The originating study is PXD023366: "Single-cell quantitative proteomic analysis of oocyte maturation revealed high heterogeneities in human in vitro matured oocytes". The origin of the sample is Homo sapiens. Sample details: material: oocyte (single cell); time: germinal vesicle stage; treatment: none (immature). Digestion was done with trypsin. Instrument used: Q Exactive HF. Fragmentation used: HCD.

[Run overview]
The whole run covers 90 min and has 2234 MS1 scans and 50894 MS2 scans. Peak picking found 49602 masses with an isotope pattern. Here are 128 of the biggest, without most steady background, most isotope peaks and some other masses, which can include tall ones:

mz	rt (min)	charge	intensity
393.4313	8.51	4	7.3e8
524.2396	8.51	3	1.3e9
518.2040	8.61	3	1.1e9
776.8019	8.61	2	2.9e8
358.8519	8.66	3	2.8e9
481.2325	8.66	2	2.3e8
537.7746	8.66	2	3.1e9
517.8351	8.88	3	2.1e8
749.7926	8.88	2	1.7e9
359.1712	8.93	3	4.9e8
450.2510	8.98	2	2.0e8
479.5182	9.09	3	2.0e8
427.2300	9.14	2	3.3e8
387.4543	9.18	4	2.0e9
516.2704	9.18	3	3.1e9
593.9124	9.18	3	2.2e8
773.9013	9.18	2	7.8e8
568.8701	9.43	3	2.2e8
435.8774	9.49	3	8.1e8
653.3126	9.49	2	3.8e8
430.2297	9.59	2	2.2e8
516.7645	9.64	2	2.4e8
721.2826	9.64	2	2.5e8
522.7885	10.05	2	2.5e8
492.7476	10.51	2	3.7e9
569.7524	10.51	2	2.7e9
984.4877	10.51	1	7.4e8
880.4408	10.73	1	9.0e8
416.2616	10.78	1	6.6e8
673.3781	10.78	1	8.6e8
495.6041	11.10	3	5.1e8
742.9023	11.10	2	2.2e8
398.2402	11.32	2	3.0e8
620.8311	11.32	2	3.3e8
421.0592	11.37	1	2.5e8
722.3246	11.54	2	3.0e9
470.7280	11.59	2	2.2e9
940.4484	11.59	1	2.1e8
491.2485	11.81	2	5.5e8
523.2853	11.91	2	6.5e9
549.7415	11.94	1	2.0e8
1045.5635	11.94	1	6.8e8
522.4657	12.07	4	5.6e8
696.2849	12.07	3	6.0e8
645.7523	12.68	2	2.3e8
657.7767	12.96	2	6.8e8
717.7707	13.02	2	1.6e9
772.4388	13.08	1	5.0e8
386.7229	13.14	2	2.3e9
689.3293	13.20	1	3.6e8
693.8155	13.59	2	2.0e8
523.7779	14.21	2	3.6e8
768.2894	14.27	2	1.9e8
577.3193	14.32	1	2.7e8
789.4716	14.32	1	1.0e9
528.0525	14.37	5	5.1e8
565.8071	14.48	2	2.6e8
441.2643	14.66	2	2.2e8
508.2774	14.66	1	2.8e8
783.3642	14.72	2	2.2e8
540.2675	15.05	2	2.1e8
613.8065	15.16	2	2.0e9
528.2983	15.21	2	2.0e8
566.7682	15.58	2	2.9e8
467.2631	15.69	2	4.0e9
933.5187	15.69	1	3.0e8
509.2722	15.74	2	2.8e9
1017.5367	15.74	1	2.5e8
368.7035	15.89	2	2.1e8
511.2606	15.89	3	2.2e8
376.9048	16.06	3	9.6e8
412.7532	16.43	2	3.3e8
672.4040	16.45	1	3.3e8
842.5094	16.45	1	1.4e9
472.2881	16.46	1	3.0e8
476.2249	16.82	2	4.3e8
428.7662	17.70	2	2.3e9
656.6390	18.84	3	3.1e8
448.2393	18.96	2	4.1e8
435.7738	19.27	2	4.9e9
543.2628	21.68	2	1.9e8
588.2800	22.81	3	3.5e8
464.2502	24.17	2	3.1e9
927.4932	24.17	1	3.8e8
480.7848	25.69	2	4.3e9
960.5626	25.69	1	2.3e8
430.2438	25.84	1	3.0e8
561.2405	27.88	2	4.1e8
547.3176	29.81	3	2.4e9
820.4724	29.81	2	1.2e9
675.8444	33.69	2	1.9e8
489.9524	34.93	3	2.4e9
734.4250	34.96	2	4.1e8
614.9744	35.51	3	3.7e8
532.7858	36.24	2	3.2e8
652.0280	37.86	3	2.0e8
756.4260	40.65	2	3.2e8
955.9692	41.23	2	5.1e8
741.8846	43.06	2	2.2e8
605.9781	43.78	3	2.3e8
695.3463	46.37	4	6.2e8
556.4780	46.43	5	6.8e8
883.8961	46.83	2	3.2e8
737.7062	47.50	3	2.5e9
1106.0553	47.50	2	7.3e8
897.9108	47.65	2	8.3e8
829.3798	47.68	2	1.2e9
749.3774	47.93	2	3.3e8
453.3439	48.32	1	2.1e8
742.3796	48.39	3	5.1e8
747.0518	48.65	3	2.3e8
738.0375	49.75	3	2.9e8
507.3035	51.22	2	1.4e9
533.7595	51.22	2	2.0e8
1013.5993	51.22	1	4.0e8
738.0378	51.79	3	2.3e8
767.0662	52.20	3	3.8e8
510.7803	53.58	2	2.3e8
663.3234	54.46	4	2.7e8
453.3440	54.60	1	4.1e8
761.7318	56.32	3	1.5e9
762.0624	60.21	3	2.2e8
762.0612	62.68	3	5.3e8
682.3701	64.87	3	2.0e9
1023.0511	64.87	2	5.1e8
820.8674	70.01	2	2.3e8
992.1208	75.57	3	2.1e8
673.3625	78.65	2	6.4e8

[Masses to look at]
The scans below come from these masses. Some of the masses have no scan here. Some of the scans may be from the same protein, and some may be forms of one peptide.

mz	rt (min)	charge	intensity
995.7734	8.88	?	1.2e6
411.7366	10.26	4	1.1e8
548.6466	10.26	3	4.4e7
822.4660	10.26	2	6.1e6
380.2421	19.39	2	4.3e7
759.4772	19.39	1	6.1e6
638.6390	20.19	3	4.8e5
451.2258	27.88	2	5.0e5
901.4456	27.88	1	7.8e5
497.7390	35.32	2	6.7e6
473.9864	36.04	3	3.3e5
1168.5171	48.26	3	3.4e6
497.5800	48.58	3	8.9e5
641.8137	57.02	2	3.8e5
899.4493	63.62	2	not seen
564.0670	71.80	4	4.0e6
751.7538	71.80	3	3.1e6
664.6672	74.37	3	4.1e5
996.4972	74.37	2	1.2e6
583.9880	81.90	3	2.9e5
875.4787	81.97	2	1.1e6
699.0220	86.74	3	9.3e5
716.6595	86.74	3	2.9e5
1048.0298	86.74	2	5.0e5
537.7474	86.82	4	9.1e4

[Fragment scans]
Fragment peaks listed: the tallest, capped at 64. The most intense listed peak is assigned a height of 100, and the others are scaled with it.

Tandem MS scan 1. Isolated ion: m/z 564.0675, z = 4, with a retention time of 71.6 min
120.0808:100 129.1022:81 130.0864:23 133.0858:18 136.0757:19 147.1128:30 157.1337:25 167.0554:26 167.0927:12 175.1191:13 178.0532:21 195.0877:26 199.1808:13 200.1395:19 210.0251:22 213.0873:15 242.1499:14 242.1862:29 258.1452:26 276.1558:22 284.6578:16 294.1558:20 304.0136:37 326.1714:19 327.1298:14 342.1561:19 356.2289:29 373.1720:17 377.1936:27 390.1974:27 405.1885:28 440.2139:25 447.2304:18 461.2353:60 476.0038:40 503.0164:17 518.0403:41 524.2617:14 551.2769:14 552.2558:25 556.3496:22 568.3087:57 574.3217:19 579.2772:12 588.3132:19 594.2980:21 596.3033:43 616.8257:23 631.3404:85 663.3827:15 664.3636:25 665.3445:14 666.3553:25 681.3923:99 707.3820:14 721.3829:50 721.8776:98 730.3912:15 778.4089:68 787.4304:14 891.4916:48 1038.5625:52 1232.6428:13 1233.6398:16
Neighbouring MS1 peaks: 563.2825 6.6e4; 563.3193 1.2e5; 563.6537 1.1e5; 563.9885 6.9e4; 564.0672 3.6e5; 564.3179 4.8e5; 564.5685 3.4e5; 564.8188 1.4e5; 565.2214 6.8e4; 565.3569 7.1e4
Peak assignments: 147.1128 -> y1 | 276.1558 -> y2 | 390.1974 -> y3 | 461.2353 -> y4 | 574.3217 -> y5 | 631.3404 -> y6 | 778.4089 -> y7 | 891.4916 -> y8 | 1038.5625 -> y9 | 588.3132 -> y10^2+ | 1232.6428 -> y11 | 616.8257 -> y11^2+ | 666.3553 -> y12^2+ | 730.3912 -> y13^2+ | 242.1862 -> b2 | 356.2289 -> b3 | 568.3087 -> b5 | 284.6578 -> b5^2+ | 681.3923 -> b6 | 129.1022 -> y1-H2O | 130.0864 -> y1-NH3 | 258.1452 -> y2-H2O | 373.1720 -> y3-NH3 | 721.3829 -> y13-H2O^2+ | 721.8776 -> y13-NH3^2+ | 551.2769 -> b5-NH3 | 663.3827 -> b6-H2O | 664.3636 -> b6-NH3 | 167.0927 -> int. GH-CO | 195.0877 -> int. GH | 213.0873 -> int. PD | 242.1499 -> int. IQ | 294.1558 -> int. VGH | 326.1714 -> int. PDL | 327.1298 -> int. NPD | 342.1561 -> int. GHF | 440.2139 -> int. NPDL | 120.0808 -> imm F | 1233.6398 -> y11 13C
Candidate sequences:
1. LKNPDLIQVGHFLFGLANEK [very high, 99%]

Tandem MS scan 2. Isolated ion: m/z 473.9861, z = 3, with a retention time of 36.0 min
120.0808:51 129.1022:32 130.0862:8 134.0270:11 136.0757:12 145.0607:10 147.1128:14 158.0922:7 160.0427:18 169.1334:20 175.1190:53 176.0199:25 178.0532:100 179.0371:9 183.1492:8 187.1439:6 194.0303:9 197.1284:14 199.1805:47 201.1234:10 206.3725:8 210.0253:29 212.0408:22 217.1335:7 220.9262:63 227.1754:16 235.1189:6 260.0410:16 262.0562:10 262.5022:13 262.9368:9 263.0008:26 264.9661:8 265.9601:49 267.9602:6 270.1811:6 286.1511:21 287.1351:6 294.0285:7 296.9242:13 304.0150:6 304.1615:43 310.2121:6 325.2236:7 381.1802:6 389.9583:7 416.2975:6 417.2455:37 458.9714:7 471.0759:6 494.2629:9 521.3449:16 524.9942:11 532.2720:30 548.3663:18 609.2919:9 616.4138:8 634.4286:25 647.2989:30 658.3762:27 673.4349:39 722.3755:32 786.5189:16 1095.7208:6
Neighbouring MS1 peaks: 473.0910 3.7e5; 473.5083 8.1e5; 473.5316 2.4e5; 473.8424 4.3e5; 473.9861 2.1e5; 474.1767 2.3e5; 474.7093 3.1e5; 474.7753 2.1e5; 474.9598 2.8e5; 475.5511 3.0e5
Peak assignments: 175.1190 -> y1 | 416.2975 -> y3 | 616.4138 -> y5 | 673.4349 -> y6 | 786.5189 -> y7 | 1095.7208 -> y10 | 548.3663 -> y10^2+ | 325.2236 -> b3 | 521.3449 -> b5 | 634.4286 -> b6 | 158.0922 -> y1-NH3
Candidate sequences:
1. KPVPVLLGSLLKR [very high, 99%]
Another precursor seems to contribute: LILDLSM[Oxidation]K, 2+, precursor 474.78. Ions: 147.1128 -> y1 | 227.1754 -> b2 | 381.1802 -> y3 | 494.2629 -> y4 | 609.2919 -> y5 | 722.3755 -> y6

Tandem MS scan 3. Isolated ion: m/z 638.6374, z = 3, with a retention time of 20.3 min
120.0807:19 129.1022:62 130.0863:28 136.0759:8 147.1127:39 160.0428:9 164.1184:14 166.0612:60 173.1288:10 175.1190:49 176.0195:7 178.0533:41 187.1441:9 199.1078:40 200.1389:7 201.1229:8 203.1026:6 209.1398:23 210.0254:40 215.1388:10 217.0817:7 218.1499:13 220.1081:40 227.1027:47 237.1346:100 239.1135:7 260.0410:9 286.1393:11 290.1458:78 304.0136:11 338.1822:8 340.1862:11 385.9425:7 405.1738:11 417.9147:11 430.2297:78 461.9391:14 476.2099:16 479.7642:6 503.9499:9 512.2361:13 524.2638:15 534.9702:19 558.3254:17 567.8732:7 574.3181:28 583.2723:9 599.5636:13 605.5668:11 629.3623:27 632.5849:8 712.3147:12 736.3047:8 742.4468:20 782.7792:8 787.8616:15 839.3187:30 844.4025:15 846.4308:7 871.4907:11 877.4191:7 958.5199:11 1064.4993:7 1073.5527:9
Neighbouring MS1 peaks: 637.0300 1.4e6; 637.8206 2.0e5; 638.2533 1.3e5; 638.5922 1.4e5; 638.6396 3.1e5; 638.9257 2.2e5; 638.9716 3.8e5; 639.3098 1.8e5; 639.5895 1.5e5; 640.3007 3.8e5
Peak assignments: 147.1127 -> y1 | 430.2297 -> y4 | 558.3254 -> y5 | 629.3623 -> y6 | 742.4468 -> y7 | 871.4907 -> y8 | 958.5199 -> y9 | 479.7642 -> y9^2+ | 1073.5527 -> y10 | 787.8616 -> y15^2+ | 844.4025 -> y16^2+ | 227.1027 -> b2 | 340.1862 -> b3 | 512.2361 -> b5 | 583.2723 -> b6 | 712.3147 -> b7 | 129.1022 -> y1-H2O | 130.0863 -> y1-NH3 | 199.1078 -> a2 | 286.1393 -> int. LGD
Candidate sequences:
1. PELGDAEEDSELAKPGEK [very high, 99%]

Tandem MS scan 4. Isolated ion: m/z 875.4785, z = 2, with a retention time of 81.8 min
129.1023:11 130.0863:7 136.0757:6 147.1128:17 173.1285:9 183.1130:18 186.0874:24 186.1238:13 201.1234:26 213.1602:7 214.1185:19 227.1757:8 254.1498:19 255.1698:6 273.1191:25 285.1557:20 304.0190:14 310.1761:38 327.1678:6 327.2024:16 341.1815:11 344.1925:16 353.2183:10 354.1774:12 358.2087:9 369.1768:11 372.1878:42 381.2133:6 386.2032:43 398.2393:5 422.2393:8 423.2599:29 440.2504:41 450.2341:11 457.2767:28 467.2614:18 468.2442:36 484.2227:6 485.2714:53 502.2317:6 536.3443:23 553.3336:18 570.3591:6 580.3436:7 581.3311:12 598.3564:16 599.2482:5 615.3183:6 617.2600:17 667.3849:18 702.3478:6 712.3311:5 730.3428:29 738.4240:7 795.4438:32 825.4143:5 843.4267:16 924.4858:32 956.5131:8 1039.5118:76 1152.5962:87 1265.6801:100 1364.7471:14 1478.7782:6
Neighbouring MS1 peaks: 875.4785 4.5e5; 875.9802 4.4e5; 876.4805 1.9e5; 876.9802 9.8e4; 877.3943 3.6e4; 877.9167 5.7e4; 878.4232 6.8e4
Peak assignments: 147.1128 -> y1 | 310.1761 -> y2 | 423.2599 -> y3 | 536.3443 -> y4 | 667.3849 -> y5 | 738.4240 -> y6 | 795.4438 -> y7 | 924.4858 -> y8 | 1039.5118 -> y9 | 1152.5962 -> y10 | 1265.6801 -> y11 | 1364.7471 -> y12 | 201.1234 -> b2 | 386.2032 -> b4 | 485.2714 -> b5 | 598.3564 -> b6 | 129.1023 -> y1-H2O | 130.0863 -> y1-NH3 | 183.1130 -> b2-H2O | 254.1498 -> b3-H2O | 369.1768 -> b4-NH3 | 467.2614 -> b5-H2O | 468.2442 -> b5-NH3 | 580.3436 -> b6-H2O | 581.3311 -> b6-NH3 | 173.1285 -> a2 | 358.2087 -> a4 | 457.2767 -> a5 | 570.3591 -> a6 | 186.0874 -> int. AN | 186.1238 -> int. NV-CO | 213.1602 -> int. VL | 214.1185 -> int. NV | 227.1757 -> int. LL | 273.1191 -> int. SAN | 285.1557 -> int. ANV | 327.2024 -> int. NVL | 372.1878 -> int. SANV | 398.2393 -> int. ANVL | 136.0757 -> imm Y
Candidate sequences:
1. LSANVLLDEGAMLLYK [very high, 99%]

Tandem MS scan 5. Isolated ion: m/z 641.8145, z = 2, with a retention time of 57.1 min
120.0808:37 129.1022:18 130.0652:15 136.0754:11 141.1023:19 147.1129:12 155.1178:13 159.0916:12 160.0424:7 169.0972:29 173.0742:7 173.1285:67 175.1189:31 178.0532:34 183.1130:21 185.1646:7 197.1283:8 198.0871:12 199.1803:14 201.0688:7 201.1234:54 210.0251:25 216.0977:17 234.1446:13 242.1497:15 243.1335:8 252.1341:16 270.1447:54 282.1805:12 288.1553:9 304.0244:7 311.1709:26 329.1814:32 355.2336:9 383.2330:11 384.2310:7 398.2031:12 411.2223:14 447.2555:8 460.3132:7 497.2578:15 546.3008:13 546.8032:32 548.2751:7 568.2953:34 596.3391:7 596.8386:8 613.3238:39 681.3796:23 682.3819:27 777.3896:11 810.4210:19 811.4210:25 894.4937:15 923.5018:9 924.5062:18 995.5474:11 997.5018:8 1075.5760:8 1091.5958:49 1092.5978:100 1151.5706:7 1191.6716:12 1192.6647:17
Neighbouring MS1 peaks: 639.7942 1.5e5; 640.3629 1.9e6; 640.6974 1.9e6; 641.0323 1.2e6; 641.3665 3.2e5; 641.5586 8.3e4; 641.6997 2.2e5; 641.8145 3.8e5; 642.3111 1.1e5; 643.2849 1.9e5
Peak assignments: 147.1129 -> y1 | 234.1446 -> y2 | 460.3132 -> y4 | 894.4937 -> y8 | 997.5018 -> y9 | 1151.5706 -> y11 | 129.1022 -> y1-H2O | 120.0808 -> imm F
Candidate sequences:
1. MGPCSFAELISK [high, 90%]

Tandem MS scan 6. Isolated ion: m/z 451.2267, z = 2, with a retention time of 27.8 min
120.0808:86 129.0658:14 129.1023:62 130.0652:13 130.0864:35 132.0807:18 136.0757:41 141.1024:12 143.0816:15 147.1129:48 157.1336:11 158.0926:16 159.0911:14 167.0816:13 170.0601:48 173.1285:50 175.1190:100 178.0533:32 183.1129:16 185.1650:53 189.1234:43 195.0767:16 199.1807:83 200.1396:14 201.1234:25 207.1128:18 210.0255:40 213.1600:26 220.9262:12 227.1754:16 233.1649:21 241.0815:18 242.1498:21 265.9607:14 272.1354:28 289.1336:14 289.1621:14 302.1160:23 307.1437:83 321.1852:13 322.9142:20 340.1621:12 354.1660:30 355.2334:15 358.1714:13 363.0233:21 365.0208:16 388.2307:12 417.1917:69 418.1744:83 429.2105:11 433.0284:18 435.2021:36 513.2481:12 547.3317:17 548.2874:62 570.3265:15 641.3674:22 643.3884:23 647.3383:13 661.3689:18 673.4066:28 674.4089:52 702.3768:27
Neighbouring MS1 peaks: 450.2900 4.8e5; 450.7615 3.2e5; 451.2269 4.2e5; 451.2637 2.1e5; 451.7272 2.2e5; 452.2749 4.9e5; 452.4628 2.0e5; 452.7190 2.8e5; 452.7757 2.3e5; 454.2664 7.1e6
Peak assignments: 147.1129 -> y1 | 307.1437 -> y2 | 435.2021 -> y3 | 548.2874 -> y4 | 661.3689 -> y5 | 241.0815 -> b2 | 354.1660 -> b3 | 129.1023 -> y1-H2O | 130.0864 -> y1-NH3 | 289.1336 -> y2-H2O | 417.1917 -> y3-H2O | 418.1744 -> y3-NH3 | 355.2334 -> int. LLQ
Candidate sequences:
1. [Gln->pyro-Glu]-QELLQC[Carbamidomethyl]K [very high, 99%]

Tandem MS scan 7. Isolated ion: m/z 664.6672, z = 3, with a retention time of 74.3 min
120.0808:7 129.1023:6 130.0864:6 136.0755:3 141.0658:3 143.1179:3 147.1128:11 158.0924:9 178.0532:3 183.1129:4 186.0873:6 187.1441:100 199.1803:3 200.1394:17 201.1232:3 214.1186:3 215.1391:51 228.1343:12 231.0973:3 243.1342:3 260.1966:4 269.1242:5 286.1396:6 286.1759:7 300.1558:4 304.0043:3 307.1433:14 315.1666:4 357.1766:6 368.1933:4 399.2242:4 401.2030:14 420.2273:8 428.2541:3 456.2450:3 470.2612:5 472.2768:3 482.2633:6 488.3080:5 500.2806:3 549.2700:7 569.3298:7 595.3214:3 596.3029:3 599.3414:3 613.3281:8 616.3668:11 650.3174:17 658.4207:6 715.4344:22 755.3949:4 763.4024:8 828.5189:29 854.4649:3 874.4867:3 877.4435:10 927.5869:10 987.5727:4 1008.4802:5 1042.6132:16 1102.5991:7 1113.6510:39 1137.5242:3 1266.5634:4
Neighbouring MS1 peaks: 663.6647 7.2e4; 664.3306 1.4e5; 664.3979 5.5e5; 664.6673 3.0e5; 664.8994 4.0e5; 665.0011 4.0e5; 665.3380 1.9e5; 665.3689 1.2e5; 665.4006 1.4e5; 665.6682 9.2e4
Peak assignments: 147.1128 -> y1 | 307.1433 -> y2 | 420.2273 -> y3 | 549.2700 -> y4 | 650.3174 -> y5 | 763.4024 -> y6 | 877.4435 -> y7 | 1008.4802 -> y8 | 1137.5242 -> y9 | 1266.5634 -> y10 | 186.0873 -> b2 | 613.3281 -> b6 | 129.1023 -> y1-H2O | 130.0864 -> y1-NH3 | 269.1242 -> b3-H2O | 368.1933 -> b4-H2O | 595.3214 -> b6-H2O | 596.3029 -> b6-NH3 | 158.0924 -> a2 | 315.1666 -> int. TVN | 470.2612 -> int. NILE
Candidate sequences:
1. NATVNILEEMNLTELC[Carbamidomethyl]K [very high, 99%]
Another precursor seems to contribute: NLDLDSIIAEVK, 2+, precursor 665.37. Ions: 228.1343 -> b2 | 456.2450 -> b4 | 874.4867 -> y8 | 987.5727 -> y9 | 1102.5991 -> y10

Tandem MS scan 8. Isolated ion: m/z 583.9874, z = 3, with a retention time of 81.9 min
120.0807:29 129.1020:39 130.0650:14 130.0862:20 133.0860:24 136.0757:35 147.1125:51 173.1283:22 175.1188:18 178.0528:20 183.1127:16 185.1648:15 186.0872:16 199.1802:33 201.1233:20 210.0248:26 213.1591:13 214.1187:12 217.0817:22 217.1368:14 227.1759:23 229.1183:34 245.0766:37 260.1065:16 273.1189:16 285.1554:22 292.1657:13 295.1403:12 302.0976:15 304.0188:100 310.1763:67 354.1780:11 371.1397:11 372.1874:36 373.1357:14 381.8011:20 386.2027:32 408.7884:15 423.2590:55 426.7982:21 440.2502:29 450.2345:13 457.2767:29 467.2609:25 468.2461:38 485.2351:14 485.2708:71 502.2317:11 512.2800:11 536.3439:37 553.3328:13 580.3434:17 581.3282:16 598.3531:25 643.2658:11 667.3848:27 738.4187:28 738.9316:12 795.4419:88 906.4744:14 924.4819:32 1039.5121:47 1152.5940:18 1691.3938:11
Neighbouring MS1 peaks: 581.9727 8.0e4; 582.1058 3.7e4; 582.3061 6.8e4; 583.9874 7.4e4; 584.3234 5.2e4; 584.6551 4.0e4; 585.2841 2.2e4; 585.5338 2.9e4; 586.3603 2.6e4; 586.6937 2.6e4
Same neutral mass as scan 4, at another charge and at about the same time. Recurring here: that scan's y3, y4, y5, y6, y7, y8, y9 and y10.
Peak assignments: 147.1125 -> y1 | 310.1763 -> y2 | 423.2590 -> y3 | 536.3439 -> y4 | 667.3848 -> y5 | 738.4187 -> y6 | 795.4419 -> y7 | 924.4819 -> y8 | 1039.5121 -> y9 | 1152.5940 -> y10 | 201.1233 -> b2 | 386.2027 -> b4 | 485.2708 -> b5 | 598.3531 -> b6 | 129.1020 -> y1-H2O | 130.0862 -> y1-NH3 | 292.1657 -> y2-H2O | 906.4744 -> y8-H2O | 183.1127 -> b2-H2O | 467.2609 -> b5-H2O | 468.2461 -> b5-NH3 | 580.3434 -> b6-H2O | 581.3282 -> b6-NH3 | 173.1283 -> a2 | 457.2767 -> a5 | 185.1648 -> int. VL-CO | 186.0872 -> int. AN | 199.1802 -> int. LL-CO | 213.1591 -> int. VL | 214.1187 -> int. NV | 217.0817 -> int. DE-CO | 227.1759 -> int. LL | 229.1183 -> int. LD | 245.0766 -> int. DE | 260.1065 -> int. GAM | 273.1189 -> int. SAN | 285.1554 -> int. ANV | 302.0976 -> int. DEG | 372.1874 -> int. SANV | 373.1357 -> int. DEGA | 136.0757 -> imm Y
Candidate sequences:
1. LSANVLLDEGAMLLYK [very high, 99%]

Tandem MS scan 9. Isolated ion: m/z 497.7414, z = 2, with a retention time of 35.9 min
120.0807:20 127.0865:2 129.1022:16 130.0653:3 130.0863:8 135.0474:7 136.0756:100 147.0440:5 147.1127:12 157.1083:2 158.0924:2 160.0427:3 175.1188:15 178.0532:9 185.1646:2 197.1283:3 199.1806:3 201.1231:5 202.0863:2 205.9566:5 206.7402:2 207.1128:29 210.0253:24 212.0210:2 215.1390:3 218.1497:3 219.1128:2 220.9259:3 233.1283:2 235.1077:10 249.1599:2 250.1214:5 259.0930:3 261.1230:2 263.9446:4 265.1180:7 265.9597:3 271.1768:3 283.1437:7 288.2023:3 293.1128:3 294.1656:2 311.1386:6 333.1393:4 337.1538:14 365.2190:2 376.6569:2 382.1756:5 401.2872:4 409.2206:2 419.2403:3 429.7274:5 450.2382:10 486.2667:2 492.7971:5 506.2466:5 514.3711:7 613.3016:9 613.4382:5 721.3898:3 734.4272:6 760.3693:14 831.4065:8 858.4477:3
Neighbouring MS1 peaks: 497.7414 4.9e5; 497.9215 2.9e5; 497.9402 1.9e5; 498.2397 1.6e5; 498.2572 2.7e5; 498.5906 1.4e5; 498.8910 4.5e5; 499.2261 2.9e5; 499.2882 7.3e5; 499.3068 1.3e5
Peak assignments: 147.1127 -> y1 | 250.1214 -> y2 | 337.1538 -> y3 | 450.2382 -> y4 | 613.3016 -> y5 | 760.3693 -> y6 | 831.4065 -> y7 | 235.1077 -> b2 | 382.1756 -> b3 | 129.1022 -> y1-H2O | 130.0863 -> y1-NH3 | 207.1128 -> a2 | 201.1231 -> int. LS | 219.1128 -> int. AF | 283.1437 -> int. FY-CO | 311.1386 -> int. FY | 120.0807 -> imm F | 136.0756 -> imm Y
Candidate sequences:
1. YAFYLSCK [very high, 99%]

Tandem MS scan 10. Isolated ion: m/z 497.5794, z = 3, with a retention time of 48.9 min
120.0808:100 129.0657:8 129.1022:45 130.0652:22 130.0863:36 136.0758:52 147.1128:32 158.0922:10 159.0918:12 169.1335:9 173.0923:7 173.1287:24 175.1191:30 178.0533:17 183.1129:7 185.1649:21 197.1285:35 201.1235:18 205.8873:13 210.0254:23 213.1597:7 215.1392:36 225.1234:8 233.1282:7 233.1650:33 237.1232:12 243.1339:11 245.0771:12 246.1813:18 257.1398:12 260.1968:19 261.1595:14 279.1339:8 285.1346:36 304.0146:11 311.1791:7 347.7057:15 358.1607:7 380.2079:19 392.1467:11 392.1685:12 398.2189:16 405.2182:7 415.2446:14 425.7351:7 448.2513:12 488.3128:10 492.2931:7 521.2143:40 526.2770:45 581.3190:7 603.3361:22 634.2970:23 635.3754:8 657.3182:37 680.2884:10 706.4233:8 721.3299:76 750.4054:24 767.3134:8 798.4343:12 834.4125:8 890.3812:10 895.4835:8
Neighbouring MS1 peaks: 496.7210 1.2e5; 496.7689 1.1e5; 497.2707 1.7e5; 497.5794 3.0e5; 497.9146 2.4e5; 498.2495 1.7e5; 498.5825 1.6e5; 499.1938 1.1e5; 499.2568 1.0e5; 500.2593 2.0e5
Peak assignments: 175.1191 -> y1 | 392.1685 -> y3 | 521.2143 -> y4 | 634.2970 -> y5 | 721.3299 -> y6 | 834.4125 -> y7 | 285.1346 -> b2 | 398.2189 -> b3 | 526.2770 -> b4 | 657.3182 -> b5 | 158.0922 -> y1-NH3 | 380.2079 -> b3-H2O | 257.1398 -> a2 | 120.0808 -> imm F
Candidate sequences:
1. HFLQMLSLENCR [very high, 99%]

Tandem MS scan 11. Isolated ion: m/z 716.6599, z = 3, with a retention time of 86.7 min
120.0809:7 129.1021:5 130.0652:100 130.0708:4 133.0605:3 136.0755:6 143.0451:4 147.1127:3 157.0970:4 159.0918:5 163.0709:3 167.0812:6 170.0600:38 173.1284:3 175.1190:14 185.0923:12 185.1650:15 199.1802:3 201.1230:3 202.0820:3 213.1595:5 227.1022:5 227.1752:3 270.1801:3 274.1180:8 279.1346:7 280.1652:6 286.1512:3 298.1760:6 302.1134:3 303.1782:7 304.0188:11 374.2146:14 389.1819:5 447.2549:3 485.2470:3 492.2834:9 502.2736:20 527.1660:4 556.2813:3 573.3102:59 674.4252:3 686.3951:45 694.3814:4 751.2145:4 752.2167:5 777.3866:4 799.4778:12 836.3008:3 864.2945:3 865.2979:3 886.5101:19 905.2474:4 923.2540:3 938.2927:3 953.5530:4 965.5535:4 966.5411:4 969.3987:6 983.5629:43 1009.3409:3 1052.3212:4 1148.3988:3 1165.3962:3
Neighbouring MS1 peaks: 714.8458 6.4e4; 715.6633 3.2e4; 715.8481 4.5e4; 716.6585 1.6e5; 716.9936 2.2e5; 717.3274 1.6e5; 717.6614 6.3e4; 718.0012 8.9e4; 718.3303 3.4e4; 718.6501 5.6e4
Peak assignments: 175.1190 -> y1 | 303.1782 -> y2 | 374.2146 -> y3 | 502.2736 -> y4 | 573.3102 -> y5 | 686.3951 -> y6 | 799.4778 -> y7 | 886.5101 -> y8 | 983.5629 -> y9 | 492.2834 -> y9^2+ | 302.1134 -> b2 | 1052.3212 -> b8 | 1165.3962 -> b9 | 286.1512 -> y2-NH3 | 485.2470 -> y4-NH3 | 556.2813 -> y5-NH3 | 965.5535 -> y9-H2O | 966.5411 -> y9-NH3 | 274.1180 -> a2 | 157.0970 -> int. PS-CO | 167.0812 -> int. PS-H2O | 173.1284 -> int. SI-CO | 185.0923 -> int. PS | 199.1802 -> int. IL-CO | 201.1230 -> int. SI | 227.1752 -> int. IL | 280.1652 -> int. IPS-H2O | 298.1760 -> int. IPS | 751.2145 -> int. PE[Cation:Fe]LQDD | 159.0918 -> imm W
Candidate sequences:
1. DWPELQDDIPSILAQAQR with an iron(III) ion in place of three protons (+52.911 Da) (unlocalised) [high, 90%]

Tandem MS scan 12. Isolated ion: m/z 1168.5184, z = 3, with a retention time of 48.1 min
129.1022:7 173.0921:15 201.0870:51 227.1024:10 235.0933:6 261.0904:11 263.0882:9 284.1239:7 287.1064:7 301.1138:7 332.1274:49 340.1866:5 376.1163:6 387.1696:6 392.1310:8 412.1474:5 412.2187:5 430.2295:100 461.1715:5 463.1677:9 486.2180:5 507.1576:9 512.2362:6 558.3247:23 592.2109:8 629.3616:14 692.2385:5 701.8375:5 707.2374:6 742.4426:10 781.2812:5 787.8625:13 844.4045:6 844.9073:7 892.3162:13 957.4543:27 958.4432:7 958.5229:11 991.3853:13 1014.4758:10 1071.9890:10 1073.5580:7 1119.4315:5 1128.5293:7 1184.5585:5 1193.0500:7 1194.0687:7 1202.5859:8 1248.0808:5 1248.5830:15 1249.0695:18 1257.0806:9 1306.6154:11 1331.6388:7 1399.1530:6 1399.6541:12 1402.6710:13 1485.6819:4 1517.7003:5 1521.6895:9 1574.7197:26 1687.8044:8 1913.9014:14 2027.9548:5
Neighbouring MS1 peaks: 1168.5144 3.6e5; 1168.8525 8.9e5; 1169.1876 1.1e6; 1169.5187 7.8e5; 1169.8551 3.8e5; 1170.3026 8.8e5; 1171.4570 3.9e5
Against scan 3, this peptide measures about 1589.64 Da heavier. Shared peaks include that scan's y4, y5, y6, y7, y9, y15^2+ and y16^2+.
Peak assignments: 430.2295 -> y4 | 558.3247 -> y5 | 629.3616 -> y6 | 742.4426 -> y7 | 958.5229 -> y9 | 1202.5859 -> y11 | 1331.6388 -> y12 | 1402.6710 -> y13 | 701.8375 -> y13^2+ | 1517.7003 -> y14 | 1574.7197 -> y15 | 787.8625 -> y15^2+ | 1687.8044 -> y16 | 844.4045 -> y16^2+ | 1913.9014 -> y18 | 957.4543 -> y18^2+ | 2027.9548 -> y19 | 1014.4758 -> y19^2+ | 1071.9890 -> y20^2+ | 1128.5293 -> y21^2+ | 1193.0500 -> y22^2+ | 1257.0806 -> y23^2+ | 1306.6154 -> y24^2+ | 1399.1530 -> y26^2+ | 201.0870 -> b2 | 332.1274 -> b3 | 463.1677 -> b4 | 592.2109 -> b5 | 707.2374 -> b6 | 892.3162 -> b8 | 991.3853 -> b9 | 129.1022 -> y1-H2O | 412.2187 -> y4-H2O | 1248.0808 -> y23-H2O^2+ | 173.0921 -> a2 | 227.1024 -> int. PE | 235.0933 -> int. MM-CO | 261.0904 -> int. EM | 263.0882 -> int. MM | 284.1239 -> int. PGE | 301.1138 -> int. DGQ | 340.1866 -> int. PEL | 376.1163 -> int. MED | 392.1310 -> int. EMM | 486.2180 -> int. QEID | 507.1576 -> int. MMED | 512.2362 -> int. PELGD | 844.9073 -> y16^2+ 13C | 1399.6541 -> y26^2+ 13C
Candidate sequences:
1. AEMMEDGQVQEIDNPELGDAEEDSELAKPGEK [very high, 99%]

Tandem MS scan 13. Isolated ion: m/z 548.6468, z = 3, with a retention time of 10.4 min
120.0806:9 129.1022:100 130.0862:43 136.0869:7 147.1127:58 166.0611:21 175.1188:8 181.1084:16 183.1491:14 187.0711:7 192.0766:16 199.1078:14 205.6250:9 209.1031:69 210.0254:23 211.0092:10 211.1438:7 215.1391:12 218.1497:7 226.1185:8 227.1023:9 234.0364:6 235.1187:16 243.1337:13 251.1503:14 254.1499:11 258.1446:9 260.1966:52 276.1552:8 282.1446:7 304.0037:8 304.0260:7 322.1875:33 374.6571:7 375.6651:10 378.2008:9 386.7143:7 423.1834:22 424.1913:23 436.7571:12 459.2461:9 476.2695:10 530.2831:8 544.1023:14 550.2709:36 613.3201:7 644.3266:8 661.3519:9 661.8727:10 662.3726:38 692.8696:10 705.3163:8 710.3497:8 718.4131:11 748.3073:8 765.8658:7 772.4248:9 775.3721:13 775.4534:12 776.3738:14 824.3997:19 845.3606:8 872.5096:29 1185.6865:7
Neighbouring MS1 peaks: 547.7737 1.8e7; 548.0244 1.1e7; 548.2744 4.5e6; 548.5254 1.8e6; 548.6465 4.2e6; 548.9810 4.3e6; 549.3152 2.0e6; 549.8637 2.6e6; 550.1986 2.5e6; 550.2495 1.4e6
Peak assignments: 147.1127 -> y1 | 260.1966 -> y2 | 476.2695 -> y4 | 662.3726 -> y6 | 775.4534 -> y7 | 872.5096 -> y8 | 436.7571 -> y8^2+ | 1185.6865 -> y11 | 661.8727 -> y12^2+ | 718.4131 -> y13^2+ | 209.1031 -> b2 | 322.1875 -> b3 | 459.2461 -> b4 | 530.2831 -> b5 | 644.3266 -> b6 | 772.4248 -> b7 | 386.7143 -> b7^2+ | 692.8696 -> b13^2+ | 129.1022 -> y1-H2O | 130.0862 -> y1-NH3 | 378.2008 -> b7-NH3^2+ | 181.1084 -> a2 | 183.1491 -> int. PL-CO | 211.1438 -> int. PL | 251.1503 -> int. HL | 613.3201 -> int. PLSVTD
Candidate sequences:
1. AHLHANKPLSVTDLK [very high, 99%]

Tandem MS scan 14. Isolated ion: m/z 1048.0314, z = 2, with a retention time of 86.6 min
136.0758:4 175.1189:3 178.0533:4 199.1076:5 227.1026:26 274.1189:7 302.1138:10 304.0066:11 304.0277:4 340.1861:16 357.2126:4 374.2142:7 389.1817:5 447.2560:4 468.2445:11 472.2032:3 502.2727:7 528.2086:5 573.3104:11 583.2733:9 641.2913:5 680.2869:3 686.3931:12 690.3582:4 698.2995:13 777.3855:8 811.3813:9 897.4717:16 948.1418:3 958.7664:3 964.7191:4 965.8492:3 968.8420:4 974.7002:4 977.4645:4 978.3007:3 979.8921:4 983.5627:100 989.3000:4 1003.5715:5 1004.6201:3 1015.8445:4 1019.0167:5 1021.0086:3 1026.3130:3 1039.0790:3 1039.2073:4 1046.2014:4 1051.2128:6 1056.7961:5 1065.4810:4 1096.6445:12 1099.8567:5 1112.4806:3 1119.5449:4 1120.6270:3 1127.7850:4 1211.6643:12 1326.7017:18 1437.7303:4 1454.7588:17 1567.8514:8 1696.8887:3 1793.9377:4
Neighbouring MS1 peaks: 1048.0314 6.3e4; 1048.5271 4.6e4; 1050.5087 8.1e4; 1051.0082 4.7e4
Against scan 11, this peptide measures about 52.91 Da lighter. The peaks in common include scan 11's b2, y1, y3, y4, y5, y6 and y9. Moved by the same mass: scan 11's b9 to 1112.4806.
Peak assignments: 175.1189 -> y1 | 374.2142 -> y3 | 502.2727 -> y4 | 573.3104 -> y5 | 686.3931 -> y6 | 983.5627 -> y9 | 1096.6445 -> y10 | 1211.6643 -> y11 | 1326.7017 -> y12 | 1454.7588 -> y13 | 1567.8514 -> y14 | 1696.8887 -> y15 | 1793.9377 -> y16 | 897.4717 -> y16^2+ | 302.1138 -> b2 | 528.2086 -> b4 | 641.2913 -> b5 | 1112.4806 -> b9 | 1437.7303 -> y13-NH3 | 274.1189 -> a2 | 199.1076 -> int. PE-CO | 227.1026 -> int. PE | 340.1861 -> int. PEL | 468.2445 -> int. PELQ | 472.2032 -> int. LQDD | 583.2733 -> int. PELQD | 698.2995 -> int. PELQDD
Candidate sequences:
1. DWPELQDDIPSILAQAQR [very high, 99%]

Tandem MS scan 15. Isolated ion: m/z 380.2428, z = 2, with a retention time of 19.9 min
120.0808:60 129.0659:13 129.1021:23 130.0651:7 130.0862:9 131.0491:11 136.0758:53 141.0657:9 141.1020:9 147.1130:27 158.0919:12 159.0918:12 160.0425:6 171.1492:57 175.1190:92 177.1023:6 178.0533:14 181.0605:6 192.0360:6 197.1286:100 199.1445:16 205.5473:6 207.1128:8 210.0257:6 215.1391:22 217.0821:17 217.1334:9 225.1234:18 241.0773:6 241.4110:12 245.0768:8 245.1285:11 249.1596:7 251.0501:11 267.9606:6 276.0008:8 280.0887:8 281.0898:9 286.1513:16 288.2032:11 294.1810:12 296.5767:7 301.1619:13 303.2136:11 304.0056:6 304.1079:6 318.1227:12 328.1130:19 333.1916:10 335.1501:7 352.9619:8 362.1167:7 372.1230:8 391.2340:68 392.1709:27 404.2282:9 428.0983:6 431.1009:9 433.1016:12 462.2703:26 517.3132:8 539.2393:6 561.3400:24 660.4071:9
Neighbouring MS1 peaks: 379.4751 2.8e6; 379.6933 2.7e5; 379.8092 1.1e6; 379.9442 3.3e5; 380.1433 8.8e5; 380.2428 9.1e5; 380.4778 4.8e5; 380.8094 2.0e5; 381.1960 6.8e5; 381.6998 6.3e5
Peak assignments: 147.1130 -> y1 | 294.1810 -> y2 | 391.2340 -> y3 | 462.2703 -> y4 | 561.3400 -> y5 | 660.4071 -> y6 | 199.1445 -> b2 | 129.1021 -> y1-H2O | 130.0862 -> y1-NH3 | 171.1492 -> a2 | 120.0808 -> imm F
Candidate sequences:
1. VVVAPFK [very high, 99%]

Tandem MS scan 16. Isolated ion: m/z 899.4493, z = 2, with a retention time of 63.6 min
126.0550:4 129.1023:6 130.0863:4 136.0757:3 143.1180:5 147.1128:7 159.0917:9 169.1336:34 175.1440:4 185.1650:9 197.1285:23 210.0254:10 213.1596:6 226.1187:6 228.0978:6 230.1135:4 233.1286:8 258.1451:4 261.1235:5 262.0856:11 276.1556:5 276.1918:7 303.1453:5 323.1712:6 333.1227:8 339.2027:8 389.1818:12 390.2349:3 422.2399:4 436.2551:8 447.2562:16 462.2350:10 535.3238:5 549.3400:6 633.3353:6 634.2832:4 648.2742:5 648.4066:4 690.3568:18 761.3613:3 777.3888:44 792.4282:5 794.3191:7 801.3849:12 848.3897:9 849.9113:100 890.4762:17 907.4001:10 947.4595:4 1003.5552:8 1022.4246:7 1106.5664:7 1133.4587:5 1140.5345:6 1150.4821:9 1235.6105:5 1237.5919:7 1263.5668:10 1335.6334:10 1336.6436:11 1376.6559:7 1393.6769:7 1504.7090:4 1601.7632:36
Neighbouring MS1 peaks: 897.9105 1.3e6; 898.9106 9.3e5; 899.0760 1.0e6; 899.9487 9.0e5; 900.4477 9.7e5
Peak assignments: 147.1128 -> y1 | 276.1556 -> y2 | 462.2350 -> y3 | 634.2832 -> y5 | 794.3191 -> y6 | 907.4001 -> y7 | 1022.4246 -> y8 | 1150.4821 -> y9 | 1263.5668 -> y10 | 1376.6559 -> y11 | 1504.7090 -> y13 | 1601.7632 -> y14 | 801.3849 -> y14^2+ | 849.9113 -> y15^2+ | 197.1285 -> b2 | 422.2399 -> b5 | 535.3238 -> b6 | 648.4066 -> b7 | 129.1023 -> y1-H2O | 130.0863 -> y1-NH3 | 258.1451 -> y2-H2O | 1133.4587 -> y9-NH3 | 169.1336 -> a2 | 226.1187 -> int. PGA | 323.1712 -> int. PPGA | 339.2027 -> int. PGAL | 436.2551 -> int. PPGAL | 549.3400 -> int. PPGALI | 159.0917 -> imm W
Candidate sequences:
1. VPPGALIQDIC[Carbamidomethyl]GDWEK [very high, 99%]

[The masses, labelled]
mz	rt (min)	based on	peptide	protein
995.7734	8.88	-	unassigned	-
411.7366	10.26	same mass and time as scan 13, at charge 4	AHLHANKPLSVTDLK	NLRP7
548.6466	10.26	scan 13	AHLHANKPLSVTDLK	NLRP7
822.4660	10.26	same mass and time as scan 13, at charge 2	AHLHANKPLSVTDLK	NLRP7
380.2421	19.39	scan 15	VVVAPFK	NLRP7
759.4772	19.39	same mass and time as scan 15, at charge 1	VVVAPFK	NLRP7
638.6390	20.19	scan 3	PELGDAEEDSELAKPGEK	NLRP7
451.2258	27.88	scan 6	[Gln->pyro-Glu]-QELLQC[Carbamidomethyl]K	NLRP7
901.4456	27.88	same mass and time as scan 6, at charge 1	[Gln->pyro-Glu]-QELLQC[Carbamidomethyl]K	NLRP7
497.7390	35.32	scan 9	YAFYLSCK	NLRP7
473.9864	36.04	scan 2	KPVPVLLGSLLKR	NLRP7
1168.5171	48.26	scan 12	AEMMEDGQVQEIDNPELGDAEEDSELAKPGEK	NLRP7
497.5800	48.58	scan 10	HFLQMLSLENCR	NLRP7
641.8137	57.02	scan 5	MGPCSFAELISK	NLRP7
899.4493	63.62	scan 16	VPPGALIQDIC[Carbamidomethyl]GDWEK	NLRP7
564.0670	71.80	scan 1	LKNPDLIQVGHFLFGLANEK	NLRP7
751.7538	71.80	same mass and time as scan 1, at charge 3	LKNPDLIQVGHFLFGLANEK	NLRP7
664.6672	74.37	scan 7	NATVNILEEMNLTELC[Carbamidomethyl]K	NLRP7
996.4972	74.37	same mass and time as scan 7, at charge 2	NATVNILEEMNLTELC[Carbamidomethyl]K	NLRP7
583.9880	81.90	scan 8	LSANVLLDEGAMLLYK	NLRP7
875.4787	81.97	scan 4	LSANVLLDEGAMLLYK	NLRP7
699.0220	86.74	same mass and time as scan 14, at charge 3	DWPELQDDIPSILAQAQR	NLRP7
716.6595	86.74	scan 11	DWPELQDDIPSILAQAQR with an iron(III) ion in place of three protons (+52.911 Da); the site is not settled	NLRP7
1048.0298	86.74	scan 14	DWPELQDDIPSILAQAQR	NLRP7
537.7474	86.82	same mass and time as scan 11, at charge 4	DWPELQDDIPSILAQAQR with an iron(III) ion in place of three protons (+52.911 Da); the site is not settled	NLRP7

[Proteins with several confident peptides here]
- Scans 1, 2, 3, 4, 5, 6, 7, 8, 9, 10, 11, 12, 13, 14, 15 and 16: 14 peptides of NACHT, LRR and PYD domains-containing protein 7 (NLRP7, Q8WX94). These scans cover residues 69-85, 89-120, 206-213, 218-247, 260-275, 277-289, 510-529, 548-569, 586-592, 796-811 and 818-829 of its 980 residues.